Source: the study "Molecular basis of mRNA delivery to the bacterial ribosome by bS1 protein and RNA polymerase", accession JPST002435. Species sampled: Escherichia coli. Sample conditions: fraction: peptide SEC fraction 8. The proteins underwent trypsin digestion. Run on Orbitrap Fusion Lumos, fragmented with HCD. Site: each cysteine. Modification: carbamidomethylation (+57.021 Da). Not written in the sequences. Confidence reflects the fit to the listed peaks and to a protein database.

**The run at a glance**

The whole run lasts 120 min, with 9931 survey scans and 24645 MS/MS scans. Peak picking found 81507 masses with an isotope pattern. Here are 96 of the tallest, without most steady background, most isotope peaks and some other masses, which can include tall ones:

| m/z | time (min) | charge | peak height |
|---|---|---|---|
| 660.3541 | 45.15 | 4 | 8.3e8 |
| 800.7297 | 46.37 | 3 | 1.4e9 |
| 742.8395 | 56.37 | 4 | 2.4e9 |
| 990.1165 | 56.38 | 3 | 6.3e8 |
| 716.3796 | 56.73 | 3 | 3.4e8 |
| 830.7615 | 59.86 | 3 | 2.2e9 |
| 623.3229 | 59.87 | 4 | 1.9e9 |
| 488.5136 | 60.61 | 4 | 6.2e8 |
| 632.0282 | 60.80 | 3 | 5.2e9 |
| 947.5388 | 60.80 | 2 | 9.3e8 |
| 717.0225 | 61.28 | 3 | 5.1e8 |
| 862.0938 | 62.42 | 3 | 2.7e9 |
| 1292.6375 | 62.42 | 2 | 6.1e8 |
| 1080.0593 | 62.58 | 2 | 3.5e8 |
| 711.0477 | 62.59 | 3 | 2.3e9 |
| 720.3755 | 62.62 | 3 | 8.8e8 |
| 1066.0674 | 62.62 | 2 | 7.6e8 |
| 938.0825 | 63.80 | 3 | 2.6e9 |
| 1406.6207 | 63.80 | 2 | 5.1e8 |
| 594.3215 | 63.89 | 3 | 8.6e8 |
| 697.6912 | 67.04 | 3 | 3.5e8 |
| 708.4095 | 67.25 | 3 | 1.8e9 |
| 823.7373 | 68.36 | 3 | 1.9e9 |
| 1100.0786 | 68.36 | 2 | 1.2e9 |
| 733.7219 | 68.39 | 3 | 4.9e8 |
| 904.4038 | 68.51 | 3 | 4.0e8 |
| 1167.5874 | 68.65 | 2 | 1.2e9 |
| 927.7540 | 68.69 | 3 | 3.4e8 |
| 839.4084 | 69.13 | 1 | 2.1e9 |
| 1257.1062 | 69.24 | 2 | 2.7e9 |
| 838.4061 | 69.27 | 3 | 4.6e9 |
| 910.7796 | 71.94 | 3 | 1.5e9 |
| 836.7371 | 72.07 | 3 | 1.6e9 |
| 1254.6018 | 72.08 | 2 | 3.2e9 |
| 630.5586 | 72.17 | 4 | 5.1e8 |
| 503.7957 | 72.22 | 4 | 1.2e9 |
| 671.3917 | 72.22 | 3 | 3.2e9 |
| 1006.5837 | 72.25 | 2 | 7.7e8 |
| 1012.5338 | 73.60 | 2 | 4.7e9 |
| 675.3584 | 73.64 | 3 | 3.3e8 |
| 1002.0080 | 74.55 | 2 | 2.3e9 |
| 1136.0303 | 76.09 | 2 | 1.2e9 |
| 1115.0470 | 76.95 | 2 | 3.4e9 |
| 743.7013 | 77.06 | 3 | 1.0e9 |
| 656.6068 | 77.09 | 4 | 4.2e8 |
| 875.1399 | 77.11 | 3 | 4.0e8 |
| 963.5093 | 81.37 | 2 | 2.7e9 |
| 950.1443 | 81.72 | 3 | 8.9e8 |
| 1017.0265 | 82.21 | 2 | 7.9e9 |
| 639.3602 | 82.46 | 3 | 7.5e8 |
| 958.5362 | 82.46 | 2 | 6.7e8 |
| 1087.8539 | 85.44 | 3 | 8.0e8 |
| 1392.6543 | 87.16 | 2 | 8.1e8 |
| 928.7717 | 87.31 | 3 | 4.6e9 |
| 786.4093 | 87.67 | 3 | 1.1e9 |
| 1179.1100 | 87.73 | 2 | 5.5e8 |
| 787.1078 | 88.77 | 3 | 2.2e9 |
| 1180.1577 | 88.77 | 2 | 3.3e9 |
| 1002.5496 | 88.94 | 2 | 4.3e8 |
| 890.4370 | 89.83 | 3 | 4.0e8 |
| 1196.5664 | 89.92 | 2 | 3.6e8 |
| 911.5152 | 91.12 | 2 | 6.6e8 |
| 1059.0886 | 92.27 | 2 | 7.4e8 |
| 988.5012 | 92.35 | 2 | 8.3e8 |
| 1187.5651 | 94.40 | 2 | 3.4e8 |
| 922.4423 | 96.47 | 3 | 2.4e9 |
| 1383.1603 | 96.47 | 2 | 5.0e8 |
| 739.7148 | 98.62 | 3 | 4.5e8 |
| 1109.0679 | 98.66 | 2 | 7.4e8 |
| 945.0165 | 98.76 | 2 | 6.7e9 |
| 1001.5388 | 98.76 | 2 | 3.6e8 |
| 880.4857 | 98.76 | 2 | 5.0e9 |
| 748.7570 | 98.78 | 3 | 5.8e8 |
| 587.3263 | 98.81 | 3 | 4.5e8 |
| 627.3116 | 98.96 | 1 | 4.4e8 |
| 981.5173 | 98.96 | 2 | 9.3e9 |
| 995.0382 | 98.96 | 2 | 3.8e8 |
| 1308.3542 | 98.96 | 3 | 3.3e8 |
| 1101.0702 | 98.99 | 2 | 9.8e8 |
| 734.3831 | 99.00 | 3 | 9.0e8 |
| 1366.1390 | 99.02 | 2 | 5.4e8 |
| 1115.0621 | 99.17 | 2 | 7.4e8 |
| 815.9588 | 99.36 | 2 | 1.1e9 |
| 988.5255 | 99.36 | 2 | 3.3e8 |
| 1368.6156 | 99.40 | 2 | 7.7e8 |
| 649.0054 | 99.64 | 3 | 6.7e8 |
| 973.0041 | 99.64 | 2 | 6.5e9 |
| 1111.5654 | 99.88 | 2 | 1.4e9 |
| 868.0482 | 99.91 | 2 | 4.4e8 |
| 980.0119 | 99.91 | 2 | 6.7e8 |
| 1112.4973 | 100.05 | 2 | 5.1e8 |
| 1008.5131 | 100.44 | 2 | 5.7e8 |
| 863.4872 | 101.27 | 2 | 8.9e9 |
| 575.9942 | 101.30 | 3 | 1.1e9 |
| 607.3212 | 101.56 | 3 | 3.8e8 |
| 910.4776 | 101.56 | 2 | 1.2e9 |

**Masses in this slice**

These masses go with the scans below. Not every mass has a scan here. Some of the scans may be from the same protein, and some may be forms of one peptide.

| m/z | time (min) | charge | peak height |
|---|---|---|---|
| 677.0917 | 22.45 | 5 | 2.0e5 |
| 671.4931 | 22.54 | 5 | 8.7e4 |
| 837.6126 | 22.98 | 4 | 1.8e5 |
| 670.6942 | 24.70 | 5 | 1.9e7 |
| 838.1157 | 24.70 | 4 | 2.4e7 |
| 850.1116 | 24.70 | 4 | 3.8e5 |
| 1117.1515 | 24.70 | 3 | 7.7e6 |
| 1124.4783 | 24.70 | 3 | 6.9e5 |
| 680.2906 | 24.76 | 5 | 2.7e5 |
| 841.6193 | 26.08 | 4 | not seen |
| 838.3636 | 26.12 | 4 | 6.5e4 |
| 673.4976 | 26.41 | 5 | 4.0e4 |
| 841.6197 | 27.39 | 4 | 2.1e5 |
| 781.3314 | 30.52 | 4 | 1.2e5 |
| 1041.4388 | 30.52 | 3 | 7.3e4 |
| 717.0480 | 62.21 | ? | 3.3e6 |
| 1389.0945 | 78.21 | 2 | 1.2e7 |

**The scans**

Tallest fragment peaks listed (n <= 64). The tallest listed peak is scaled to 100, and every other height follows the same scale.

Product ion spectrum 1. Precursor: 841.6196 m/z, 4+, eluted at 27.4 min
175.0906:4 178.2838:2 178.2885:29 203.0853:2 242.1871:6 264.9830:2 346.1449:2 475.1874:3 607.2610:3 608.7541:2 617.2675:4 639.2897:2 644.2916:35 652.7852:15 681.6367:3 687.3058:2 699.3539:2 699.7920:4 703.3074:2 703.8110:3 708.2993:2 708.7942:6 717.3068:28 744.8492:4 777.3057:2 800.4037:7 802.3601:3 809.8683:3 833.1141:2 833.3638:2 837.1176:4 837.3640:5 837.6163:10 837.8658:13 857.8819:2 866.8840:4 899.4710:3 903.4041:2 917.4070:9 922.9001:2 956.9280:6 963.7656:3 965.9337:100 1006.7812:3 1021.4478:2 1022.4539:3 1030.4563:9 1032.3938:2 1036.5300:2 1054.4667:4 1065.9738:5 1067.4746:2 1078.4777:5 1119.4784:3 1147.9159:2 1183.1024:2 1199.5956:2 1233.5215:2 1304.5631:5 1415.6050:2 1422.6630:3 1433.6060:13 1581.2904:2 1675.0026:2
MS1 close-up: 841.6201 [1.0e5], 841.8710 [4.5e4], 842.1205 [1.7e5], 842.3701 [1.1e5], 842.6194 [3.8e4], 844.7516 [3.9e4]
Suggested sequence: MAE(me)ENKWTDNAEPTEDSSDYHVTTSQHAR
Posterior probability: 0.80
Competing matches: MAEE(me)NKWTDNAEPTEDSSDYHVTTSQHAR (confidence 0.05)
Same sequence; the site is what is uncertain.
Assigned peaks under the best match: y6+ 699.3539, y7+ +T 800.4037, y8+ +V 899.4710, y9+ +H 1036.5300, y10+ +Y 1199.5956, y13++ +SSD 744.8492, y14++ +D 802.3601, y15++ +E 866.8840, y16++ +T 917.4070, y17++ +P 965.9337, y17+++ 644.2916, y18++ +E 1030.4563, y18+++ 687.3058, y19++ +A 1065.9738, y25+++ 963.7656, y26+++ +E 1006.7812, y27+++ +E(me) 1054.4667, b2+ +MA 203.0853, b3+ +E(me) 346.1449, b4+ +E 475.1874, b7+ +NKW 903.4041, b9+ +TD 1119.4784, b10+ +N 1233.5215, b10++ 617.2675, b11+ +A 1304.5631, b11++ 652.7852, b12+ +E 1433.6060, b12++ 717.3068, y15-H2O++ 857.8819, y17-H2O++ 956.9280, y18-H2O++ 1021.4478, b10-NH3++ 608.7541, b12-H2O+ 1415.6050, b12-H2O++ 708.2993, b12-NH3++ 708.7942, a2+ 175.0906, precursor-H2O++++ 837.1176, precursor-NH3++++ 837.3640, precursor-NH3++++ 13C 837.6163, precursor-NH3++++ 13C2 837.8658

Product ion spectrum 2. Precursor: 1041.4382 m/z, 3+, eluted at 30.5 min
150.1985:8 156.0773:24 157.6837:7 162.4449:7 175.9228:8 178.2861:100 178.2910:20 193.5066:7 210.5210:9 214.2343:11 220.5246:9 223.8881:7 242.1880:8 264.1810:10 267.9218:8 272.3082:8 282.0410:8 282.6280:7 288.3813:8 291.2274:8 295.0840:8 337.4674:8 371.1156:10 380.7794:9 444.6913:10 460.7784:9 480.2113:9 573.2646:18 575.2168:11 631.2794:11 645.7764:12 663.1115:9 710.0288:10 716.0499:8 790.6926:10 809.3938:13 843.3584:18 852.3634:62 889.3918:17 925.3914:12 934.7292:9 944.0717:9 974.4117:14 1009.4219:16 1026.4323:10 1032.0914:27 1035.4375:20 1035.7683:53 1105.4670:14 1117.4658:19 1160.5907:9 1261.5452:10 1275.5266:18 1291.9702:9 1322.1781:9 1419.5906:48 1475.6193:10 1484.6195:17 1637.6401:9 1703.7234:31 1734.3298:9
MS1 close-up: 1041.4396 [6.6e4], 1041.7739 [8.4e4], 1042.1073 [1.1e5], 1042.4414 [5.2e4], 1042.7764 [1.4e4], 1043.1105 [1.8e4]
Suggested sequence: MAEENKWTDNAEPTEDSSDYHVTTSQH
Posterior probability: 0.90
Competing matches: -
Assigned peaks: y1+ +H 156.0773, y5+ 573.2646, y7+ +HV 809.3938, y11+ 1261.5452, y11++ 631.2794, y15+ 1703.7234, y15++ 852.3634, y18++ +NAE 1009.4219, y20++ +TD 1117.4658, b5+ 575.2168, b7+ +KW 889.3918, b9+ +TD 1105.4670, b11++ +NA 645.7764, b12+ +E 1419.5906, b22++ 1275.5266, y15-H2O++ 843.3584, b26-NH3++ 1475.6193, precursor-H2O+++ 1035.4375, precursor-NH3+++ 1035.7683

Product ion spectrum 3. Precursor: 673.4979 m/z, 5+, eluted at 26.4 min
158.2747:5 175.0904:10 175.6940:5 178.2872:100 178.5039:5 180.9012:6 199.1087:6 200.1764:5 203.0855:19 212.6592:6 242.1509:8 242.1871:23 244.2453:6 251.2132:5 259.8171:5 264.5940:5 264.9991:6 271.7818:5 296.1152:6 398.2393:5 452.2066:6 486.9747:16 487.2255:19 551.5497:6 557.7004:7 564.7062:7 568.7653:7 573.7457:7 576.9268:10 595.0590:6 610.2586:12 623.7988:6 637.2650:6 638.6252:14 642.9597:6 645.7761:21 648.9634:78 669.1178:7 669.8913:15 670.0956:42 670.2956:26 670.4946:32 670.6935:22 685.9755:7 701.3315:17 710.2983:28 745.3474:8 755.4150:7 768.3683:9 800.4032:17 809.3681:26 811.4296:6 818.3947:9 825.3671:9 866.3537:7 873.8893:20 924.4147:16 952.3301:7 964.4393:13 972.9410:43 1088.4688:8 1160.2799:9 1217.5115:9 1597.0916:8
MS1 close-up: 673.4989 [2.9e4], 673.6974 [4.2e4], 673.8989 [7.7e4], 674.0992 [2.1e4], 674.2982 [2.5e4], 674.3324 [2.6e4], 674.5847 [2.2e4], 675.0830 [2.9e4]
Suggested sequence: no peptide assigned

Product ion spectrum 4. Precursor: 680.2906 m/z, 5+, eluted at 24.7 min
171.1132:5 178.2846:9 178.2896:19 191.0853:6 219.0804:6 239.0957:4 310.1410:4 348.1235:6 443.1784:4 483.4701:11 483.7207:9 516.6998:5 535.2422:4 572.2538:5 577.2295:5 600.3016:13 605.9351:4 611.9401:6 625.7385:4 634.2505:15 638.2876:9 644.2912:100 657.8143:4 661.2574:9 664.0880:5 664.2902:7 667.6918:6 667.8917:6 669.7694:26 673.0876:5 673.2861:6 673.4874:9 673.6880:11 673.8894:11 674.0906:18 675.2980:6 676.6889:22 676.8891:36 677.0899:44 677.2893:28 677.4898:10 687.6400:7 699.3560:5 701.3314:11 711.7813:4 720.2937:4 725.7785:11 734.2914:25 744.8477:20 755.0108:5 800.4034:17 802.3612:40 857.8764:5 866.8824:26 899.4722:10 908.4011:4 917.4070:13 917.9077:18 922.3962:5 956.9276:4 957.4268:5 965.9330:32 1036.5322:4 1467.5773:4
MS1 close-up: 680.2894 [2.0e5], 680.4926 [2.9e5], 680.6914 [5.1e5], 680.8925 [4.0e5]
Suggested sequence: M(ox)AEENKW(diox)TDNAEPTEDSSDYHVTTSQHAR
Posterior probability: 0.80
Competing matches: -
Assigned peaks: y6+ 699.3560, y7+ +T 800.4034, y8+ +V 899.4722, y9+ +H 1036.5322, y10++ +Y 600.3016, y11++ +D 657.8143, y12++ +S 701.3314, y13++ +S 744.8477, y14++ +D 802.3612, y14+++ 535.2422, y15++ +E 866.8824, y16++ +T 917.4070, y16+++ 611.9401, y17++ +P 965.9330, y17+++ 644.2912, b2+ +M(ox)A 219.0804, b3+ +E 348.1235, b9++ 577.2295, b10++ +N 634.2505, b11++ +A 669.7694, b12+ +E 1467.5773, b12++ 734.2914, y15-H2O++ 857.8764, y16-H2O++ 908.4011, y17-H2O++ 956.9276, y17-NH3++ 957.4268, b10-NH3++ 625.7385, b11-NH3++ 661.2574, b12-NH3++ 725.7785, a2+ 191.0853, precursor-H2O^5 676.6889, precursor-NH3^5 676.8891, internal-PTED 443.1784, precursor-NH3^5 13C 677.0899, precursor-NH3^5 13C2 677.2893, precursor-NH3^5 13C3 677.4898, y16++ 13C 917.9077

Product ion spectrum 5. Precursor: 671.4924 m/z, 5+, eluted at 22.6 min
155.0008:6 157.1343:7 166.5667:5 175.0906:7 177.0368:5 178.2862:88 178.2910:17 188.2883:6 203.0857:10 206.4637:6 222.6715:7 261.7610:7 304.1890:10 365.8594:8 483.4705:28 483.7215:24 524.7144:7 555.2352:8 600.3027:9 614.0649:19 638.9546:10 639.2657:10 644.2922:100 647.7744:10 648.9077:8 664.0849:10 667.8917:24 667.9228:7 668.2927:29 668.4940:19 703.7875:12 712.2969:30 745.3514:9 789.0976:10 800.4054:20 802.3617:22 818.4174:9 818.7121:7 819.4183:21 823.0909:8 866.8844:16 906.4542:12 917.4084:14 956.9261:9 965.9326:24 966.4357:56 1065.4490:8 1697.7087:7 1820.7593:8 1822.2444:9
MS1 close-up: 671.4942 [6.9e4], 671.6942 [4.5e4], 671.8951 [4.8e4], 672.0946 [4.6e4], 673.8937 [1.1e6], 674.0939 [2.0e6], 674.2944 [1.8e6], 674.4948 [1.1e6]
Suggested sequence: MAEENKW(kyn)TDNAEPTEDSSDYHVTTSQHAR
Posterior probability: 0.35
Competing matches: -
Assigned peaks: y7+ 800.4054, y10++ +YHV 600.3027, y14++ 802.3617, y15++ +E 866.8844, y16++ +T 917.4084, y17++ +P 965.9326, y17+++ 644.2922, b2+ +MA 203.0857, b9++ 555.2352, b11++ +NA 647.7744, b12++ +E 712.2969, y17-H2O++ 956.9261, b11-NH3++ 639.2657, b12-NH3++ 703.7875, a2+ 175.0906, precursor-H2O^5 667.8917

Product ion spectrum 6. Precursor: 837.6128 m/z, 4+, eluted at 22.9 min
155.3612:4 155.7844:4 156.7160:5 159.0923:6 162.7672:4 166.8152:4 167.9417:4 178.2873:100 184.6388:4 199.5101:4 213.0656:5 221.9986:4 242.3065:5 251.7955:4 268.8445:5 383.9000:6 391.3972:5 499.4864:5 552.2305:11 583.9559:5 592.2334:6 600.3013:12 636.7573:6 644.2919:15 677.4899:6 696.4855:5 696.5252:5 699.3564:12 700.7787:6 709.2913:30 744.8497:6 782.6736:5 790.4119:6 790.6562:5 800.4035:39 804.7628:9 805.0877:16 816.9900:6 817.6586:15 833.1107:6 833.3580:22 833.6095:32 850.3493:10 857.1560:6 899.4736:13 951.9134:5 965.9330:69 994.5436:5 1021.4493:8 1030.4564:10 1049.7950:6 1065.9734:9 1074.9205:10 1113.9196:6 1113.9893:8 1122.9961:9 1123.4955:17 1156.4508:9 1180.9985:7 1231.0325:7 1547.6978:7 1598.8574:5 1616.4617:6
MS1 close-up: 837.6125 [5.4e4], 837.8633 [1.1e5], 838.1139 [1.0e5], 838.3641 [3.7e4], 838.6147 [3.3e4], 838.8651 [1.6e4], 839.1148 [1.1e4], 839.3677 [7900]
Suggested sequence: M(ox)AE(-h2o)ENKWTDNAEPTEDSSDYHVTTSQHAR
Posterior probability: 0.15
Competing matches: M(ox)AEE(-h2o)NKWTDNAEPTEDSSDYHVTTSQHAR (confidence 0.15)
Same sequence; the site is what is uncertain.
Assigned peaks under the best match: y6+ 699.3564, y7+ +T 800.4035, y8+ +V 899.4736, y10++ +YH 600.3013, y13++ +SSD 744.8497, y17++ 965.9330, y17+++ 644.2919, y18++ +E 1030.4564, y19++ +A 1065.9734, y20++ +N 1122.9961, y22++ +TD 1231.0325, b9++ 552.2305, b12++ +NAE 709.2913, b19++ 1074.9205, b20++ +Y 1156.4508, b21+++ +H 816.9900, y18-H2O++ 1021.4493, y20-H2O++ 1113.9893, b12-NH3++ 700.7787, precursor-H2O++++ 833.1107, precursor-NH3++++ 833.3580, imm W 159.0923, precursor-NH3++++ 13C 833.6095, y20++ 13C 1123.4955

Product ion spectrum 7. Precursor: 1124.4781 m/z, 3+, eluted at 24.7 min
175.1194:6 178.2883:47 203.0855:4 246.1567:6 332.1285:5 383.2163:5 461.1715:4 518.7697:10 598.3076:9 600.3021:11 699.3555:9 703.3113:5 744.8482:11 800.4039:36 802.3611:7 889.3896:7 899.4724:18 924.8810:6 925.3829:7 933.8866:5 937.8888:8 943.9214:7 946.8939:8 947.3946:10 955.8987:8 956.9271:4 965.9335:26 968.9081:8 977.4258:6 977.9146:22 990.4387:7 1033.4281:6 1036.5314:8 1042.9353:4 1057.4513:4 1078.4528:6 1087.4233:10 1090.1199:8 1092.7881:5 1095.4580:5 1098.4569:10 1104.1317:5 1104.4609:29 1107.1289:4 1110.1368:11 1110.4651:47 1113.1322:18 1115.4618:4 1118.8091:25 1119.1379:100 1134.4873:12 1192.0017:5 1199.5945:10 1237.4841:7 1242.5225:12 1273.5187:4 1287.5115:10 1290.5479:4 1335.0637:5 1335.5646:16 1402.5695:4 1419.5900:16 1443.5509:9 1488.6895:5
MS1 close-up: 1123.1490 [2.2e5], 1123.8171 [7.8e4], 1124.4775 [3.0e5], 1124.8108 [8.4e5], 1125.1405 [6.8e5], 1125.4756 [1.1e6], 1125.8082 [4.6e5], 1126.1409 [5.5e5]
Suggested sequence: MAEENKWTDNAEPTEDSSDYHVTTSQHAR with a sodium ion in place of a proton (+21.982 Da); the site is not settled
Posterior probability: 0.90
Competing matches: -
Assigned peaks: y1+ +R 175.1194, y2+ +A 246.1567, y3+ +H 383.2163, y5+ +SQ 598.3076, y6+ +T 699.3555, y7+ +T 800.4039, y8+ +V 899.4724, y9+ +H 1036.5314, y9++ 518.7697, y10+ +Y 1199.5945, y10++ 600.3021, y13+ +SSD 1488.6895, y13++ 744.8482, y14++ +D 802.3611, y17++ +PTE 965.9335, y23++ 1335.0637, b2+ +MA 203.0855, b3+ +E 332.1285, b4+ +E 461.1715, b6+ +NK 703.3113, b7+ +W 889.3896, b8+ +T 990.4387, b11+ +DNA 1290.5479, y17-H2O++ 956.9271, b11-NH3+ 1273.5187, precursor-NH3+++ 1118.8091

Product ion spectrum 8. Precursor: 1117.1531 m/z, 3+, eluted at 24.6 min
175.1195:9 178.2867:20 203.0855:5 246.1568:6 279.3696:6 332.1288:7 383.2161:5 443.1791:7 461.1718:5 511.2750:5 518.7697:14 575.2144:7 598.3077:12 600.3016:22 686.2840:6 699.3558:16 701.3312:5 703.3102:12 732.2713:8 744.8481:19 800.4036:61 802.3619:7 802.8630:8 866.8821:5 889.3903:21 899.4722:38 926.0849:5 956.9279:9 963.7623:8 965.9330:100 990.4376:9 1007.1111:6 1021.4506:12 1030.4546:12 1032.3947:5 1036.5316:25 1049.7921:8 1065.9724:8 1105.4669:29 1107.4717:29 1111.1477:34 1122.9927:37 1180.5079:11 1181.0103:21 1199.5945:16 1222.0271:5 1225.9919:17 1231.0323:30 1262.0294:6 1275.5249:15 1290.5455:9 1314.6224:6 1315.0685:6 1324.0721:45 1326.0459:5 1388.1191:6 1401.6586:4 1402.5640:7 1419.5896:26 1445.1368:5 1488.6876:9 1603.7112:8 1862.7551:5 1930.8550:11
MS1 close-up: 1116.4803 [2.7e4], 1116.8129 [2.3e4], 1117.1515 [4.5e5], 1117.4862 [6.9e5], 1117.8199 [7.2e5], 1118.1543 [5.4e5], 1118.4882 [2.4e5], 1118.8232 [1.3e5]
Compared with scan 7, the neutral mass is about 21.98 Da lighter. The peaks in common include scan 7's y9+, y9++, y10+, y10++, y13+, y13++, y14++ and y17++. Moved by the same mass, divided by the ion's charge: scan 7's y23++ to 1324.0721.
Suggested sequence: MAEENKWTDNAEPTEDSSDYHVTTSQHAR
Posterior probability: 0.99
Competing matches: -
Assigned peaks: y1+ +R 175.1195, y2+ +A 246.1568, y3+ +H 383.2161, y4+ +Q 511.2750, y5+ +S 598.3077, y6+ +T 699.3558, y7+ +T 800.4036, y8+ +V 899.4722, y9+ +H 1036.5316, y9++ 518.7697, y10+ +Y 1199.5945, y10++ 600.3016, y11+ +D 1314.6224, y12+ +S 1401.6586, y12++ 701.3312, y13+ +S 1488.6876, y13++ 744.8481, y14+ +D 1603.7112, y14++ 802.3619, y15++ +E 866.8821, y17+ +PT 1930.8550, y17++ 965.9330, y18++ +E 1030.4546, y19++ +A 1065.9724, y20++ +N 1122.9927, y21++ +D 1180.5079, y22++ +T 1231.0323, y23++ +W 1324.0721, y24++ +K 1388.1191, y25++ +N 1445.1368, y27+++ +EE 1049.7921, b2+ +MA 203.0855, b3+ +E 332.1288, b4+ +E 461.1718, b5+ +N 575.2144, b6+ +K 703.3102, b7+ +W 889.3903, b8+ +T 990.4376, b9+ +D 1105.4669, b11+ +NA 1290.5455, b12+ +E 1419.5896, b21++ 1225.9919, b22++ +V 1275.5249, b23++ +T 1326.0459, y17-H2O++ 956.9279, y18-H2O++ 1021.4506, y22-H2O++ 1222.0271, y23-H2O++ 1315.0685, b6-NH3+ 686.2840, b12-NH3+ 1402.5640, precursor-H2O+++ 1111.1477, internal-PTED 443.1791, y14++ 13C 802.8630, y21++ 13C 1181.0103

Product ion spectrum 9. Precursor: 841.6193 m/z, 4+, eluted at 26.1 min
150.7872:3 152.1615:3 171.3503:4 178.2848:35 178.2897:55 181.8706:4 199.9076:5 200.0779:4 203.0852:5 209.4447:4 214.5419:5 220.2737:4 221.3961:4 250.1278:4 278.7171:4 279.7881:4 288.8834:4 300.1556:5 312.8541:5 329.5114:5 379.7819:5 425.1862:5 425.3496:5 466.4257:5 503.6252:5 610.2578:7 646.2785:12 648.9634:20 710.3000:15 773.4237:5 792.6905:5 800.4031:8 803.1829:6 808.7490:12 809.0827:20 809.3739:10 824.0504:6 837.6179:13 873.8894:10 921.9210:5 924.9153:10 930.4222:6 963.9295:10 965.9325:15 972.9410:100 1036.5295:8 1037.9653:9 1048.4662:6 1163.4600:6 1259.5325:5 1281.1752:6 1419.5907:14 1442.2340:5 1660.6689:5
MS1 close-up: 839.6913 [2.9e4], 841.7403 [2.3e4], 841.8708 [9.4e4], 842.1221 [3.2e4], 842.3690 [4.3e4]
Suggested sequence: no confident match

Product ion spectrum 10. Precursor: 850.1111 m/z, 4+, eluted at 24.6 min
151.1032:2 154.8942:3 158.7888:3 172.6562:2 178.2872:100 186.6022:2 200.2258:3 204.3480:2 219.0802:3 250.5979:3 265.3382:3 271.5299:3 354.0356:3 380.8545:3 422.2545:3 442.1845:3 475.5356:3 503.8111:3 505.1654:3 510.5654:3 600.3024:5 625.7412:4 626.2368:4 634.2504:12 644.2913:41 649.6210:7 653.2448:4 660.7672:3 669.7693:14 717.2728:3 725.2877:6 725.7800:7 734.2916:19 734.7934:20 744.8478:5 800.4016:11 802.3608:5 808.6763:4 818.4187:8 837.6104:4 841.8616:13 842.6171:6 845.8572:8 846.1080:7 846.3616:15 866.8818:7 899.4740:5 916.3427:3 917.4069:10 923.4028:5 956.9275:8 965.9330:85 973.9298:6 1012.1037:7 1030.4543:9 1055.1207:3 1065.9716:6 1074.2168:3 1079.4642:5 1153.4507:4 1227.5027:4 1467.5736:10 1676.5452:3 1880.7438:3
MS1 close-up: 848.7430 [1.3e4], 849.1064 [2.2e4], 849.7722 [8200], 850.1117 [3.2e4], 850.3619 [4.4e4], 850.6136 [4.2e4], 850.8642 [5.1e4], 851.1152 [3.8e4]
Suggested sequence: M(ox)AEENKW(diox)TDNAEPTEDSSDYHVTTSQHAR
Posterior probability: 0.35
Competing matches: -
Assigned peaks: y7+ 800.4016, y8+ +V 899.4740, y10++ +YH 600.3024, y13++ +SSD 744.8478, y14++ +D 802.3608, y15++ +E 866.8818, y16++ +T 917.4069, y17++ +P 965.9330, y17+++ 644.2913, y18++ +E 1030.4543, y19++ +A 1065.9716, b2+ +M(ox)A 219.0802, b9+ 1153.4507, b10++ +N 634.2504, b11++ +A 669.7693, b12+ +E 1467.5736, b12++ 734.2916, y17-H2O++ 956.9275, b10-NH3++ 625.7412, b11-H2O++ 660.7672, b12-H2O++ 725.2877, b12-NH3++ 725.7800, precursor-NH3++++ 845.8572, b12++ 13C 734.7934, precursor-NH3++++ 13C 846.1080, precursor-NH3++++ 13C2 846.3616

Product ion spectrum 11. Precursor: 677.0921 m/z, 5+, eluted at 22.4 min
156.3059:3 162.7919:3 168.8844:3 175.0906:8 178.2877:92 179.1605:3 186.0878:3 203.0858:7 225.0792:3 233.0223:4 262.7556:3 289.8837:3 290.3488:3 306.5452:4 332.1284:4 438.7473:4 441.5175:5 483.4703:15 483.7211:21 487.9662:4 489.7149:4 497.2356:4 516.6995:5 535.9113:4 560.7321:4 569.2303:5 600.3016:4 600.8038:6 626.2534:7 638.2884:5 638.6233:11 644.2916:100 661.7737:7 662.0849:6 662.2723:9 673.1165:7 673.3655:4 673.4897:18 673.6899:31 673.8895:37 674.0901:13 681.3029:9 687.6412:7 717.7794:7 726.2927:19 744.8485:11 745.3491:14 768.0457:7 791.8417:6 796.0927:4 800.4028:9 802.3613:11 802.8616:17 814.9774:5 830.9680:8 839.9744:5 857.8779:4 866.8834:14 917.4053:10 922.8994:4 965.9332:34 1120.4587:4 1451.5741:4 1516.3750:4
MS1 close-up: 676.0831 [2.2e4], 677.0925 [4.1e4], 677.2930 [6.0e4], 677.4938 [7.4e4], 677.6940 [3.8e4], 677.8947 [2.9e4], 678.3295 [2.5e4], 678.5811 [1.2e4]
Suggested sequence: MAEENKW(diox)TDNAEPTEDSSDYHVTTSQHAR
Posterior probability: 0.35
Competing matches: -
Assigned peaks: y7+ 800.4028, y10++ +YHV 600.3016, y13++ +SSD 744.8485, y14++ +D 802.3613, y15++ +E 866.8834, y16++ +T 917.4053, y17++ +P 965.9332, y17+++ 644.2916, b2+ +MA 203.0858, b3+ +E 332.1284, b9++ 569.2303, b10++ +N 626.2534, b11++ +A 661.7737, b12+ +E 1451.5741, b12++ 726.2927, y15-H2O++ 857.8779, b12-NH3++ 717.7794, a2+ 175.0906, precursor-H2O^5 673.4897, precursor-NH3^5 673.6899, internal-NA 186.0878, b11++ 13C 662.2723, precursor-NH3^5 13C 673.8895, precursor-NH3^5 13C2 674.0901, y13++ 13C 745.3491, y14++ 13C 802.8616

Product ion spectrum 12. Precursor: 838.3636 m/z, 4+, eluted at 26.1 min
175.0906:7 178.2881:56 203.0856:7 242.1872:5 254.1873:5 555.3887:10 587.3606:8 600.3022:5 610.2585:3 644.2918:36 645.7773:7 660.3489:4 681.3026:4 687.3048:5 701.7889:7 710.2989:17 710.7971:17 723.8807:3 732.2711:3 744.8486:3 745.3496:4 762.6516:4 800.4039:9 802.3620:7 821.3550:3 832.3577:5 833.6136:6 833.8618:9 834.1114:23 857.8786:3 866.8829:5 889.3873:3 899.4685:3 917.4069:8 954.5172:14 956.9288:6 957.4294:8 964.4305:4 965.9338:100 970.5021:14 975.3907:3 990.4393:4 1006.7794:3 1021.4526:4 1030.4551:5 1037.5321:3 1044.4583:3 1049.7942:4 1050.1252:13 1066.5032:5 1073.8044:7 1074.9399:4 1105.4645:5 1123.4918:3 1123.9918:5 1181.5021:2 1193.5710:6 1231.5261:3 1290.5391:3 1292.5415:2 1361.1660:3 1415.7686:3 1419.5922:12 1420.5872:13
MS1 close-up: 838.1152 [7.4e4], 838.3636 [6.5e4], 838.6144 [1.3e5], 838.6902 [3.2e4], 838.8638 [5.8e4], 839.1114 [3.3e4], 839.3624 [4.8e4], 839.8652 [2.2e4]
Suggested sequence: MAEENKWTDNAEPTEDSSDYHVTTSQHAR selected as M+1
Posterior probability: 0.75
Competing matches: MAEENKWTDN(deam)AEPTEDSSDYHVTTSQHAR (confidence 0.10)
The extra dalton could be deamidation or an isotope peak.
Assigned peaks under the best match: y7+ 800.4039, y8+ +V 899.4685, y10++ +YH 600.3022, y13++ +SSD 744.8486, y14++ +D 802.3620, y15++ +E 866.8829, y16++ +T 917.4069, y17++ +P 965.9338, y17+++ 644.2918, y18++ +E 1030.4551, y18+++ 687.3048, y26+++ 1006.7794, y27+++ +E 1049.7942, b2+ +MA 203.0856, b7+ 889.3873, b8+ +T 990.4393, b9+ +D 1105.4645, b10++ +N 610.2585, b11+ +A 1290.5391, b11++ 645.7773, b12+ +E 1419.5922, b12++ 710.2989, y15-H2O++ 857.8786, y17-H2O++ 956.9288, y17-NH3++ 957.4294, y18-H2O++ 1021.4526, b12-NH3++ 701.7889, a2+ 175.0906, precursor-H2O++++ 833.6136, precursor-NH3++++ 833.8618, b12++ 13C 710.7971, y13++ 13C 745.3496, precursor-NH3++++ 13C 834.1114, y27+++ 13C 1050.1252, b12+ 13C 1420.5872

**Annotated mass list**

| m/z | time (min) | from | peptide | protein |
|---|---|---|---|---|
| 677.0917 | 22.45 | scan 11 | MAEENKW(diox)TDNAEPTEDSSDYHVTTSQHAR (only a guess) | infB, if the peptide is right |
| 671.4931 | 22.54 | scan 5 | MAEENKW(kyn)TDNAEPTEDSSDYHVTTSQHAR (only a guess) | infB, if the peptide is right |
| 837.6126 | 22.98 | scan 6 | M(ox)AE(-h2o)ENKWTDNAEPTEDSSDYHVTTSQHAR (only a guess) | infB, if the peptide is right |
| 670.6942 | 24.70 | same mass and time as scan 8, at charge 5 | MAEENKWTDNAEPTEDSSDYHVTTSQHAR | infB |
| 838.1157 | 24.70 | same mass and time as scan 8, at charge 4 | MAEENKWTDNAEPTEDSSDYHVTTSQHAR | infB |
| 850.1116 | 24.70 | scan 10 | M(ox)AEENKW(diox)TDNAEPTEDSSDYHVTTSQHAR (only a guess) | infB, if the peptide is right |
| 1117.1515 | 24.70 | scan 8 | MAEENKWTDNAEPTEDSSDYHVTTSQHAR | infB |
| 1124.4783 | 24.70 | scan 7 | MAEENKWTDNAEPTEDSSDYHVTTSQHAR + a sodium ion in place of a proton (+21.982 Da) (site open) | infB |
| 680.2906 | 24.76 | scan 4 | M(ox)AEENKW(diox)TDNAEPTEDSSDYHVTTSQHAR (uncertain) | infB, if the peptide is right |
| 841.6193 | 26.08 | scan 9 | no label | - |
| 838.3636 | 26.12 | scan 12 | MAEENKWTDNAEPTEDSSDYHVTTSQHAR selected as M+1 (uncertain) | infB |
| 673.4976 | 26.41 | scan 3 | no label | - |
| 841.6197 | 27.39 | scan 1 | MAE(me)ENKWTDNAEPTEDSSDYHVTTSQHAR (site uncertain) | infB |
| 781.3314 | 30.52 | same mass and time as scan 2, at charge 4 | MAEENKWTDNAEPTEDSSDYHVTTSQH | infB |
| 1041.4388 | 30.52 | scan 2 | MAEENKWTDNAEPTEDSSDYHVTTSQH | infB |
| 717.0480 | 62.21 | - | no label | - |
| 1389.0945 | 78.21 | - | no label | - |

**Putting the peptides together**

- Scans 1, 2, 7, 8 and 12: 2 peptides of Translation initiation factor IF-2 (infB, P0A706). These scans cover residues 209-237 of its 890 residues. Scans 4, 5, 6, 10 and 11 may belong here too.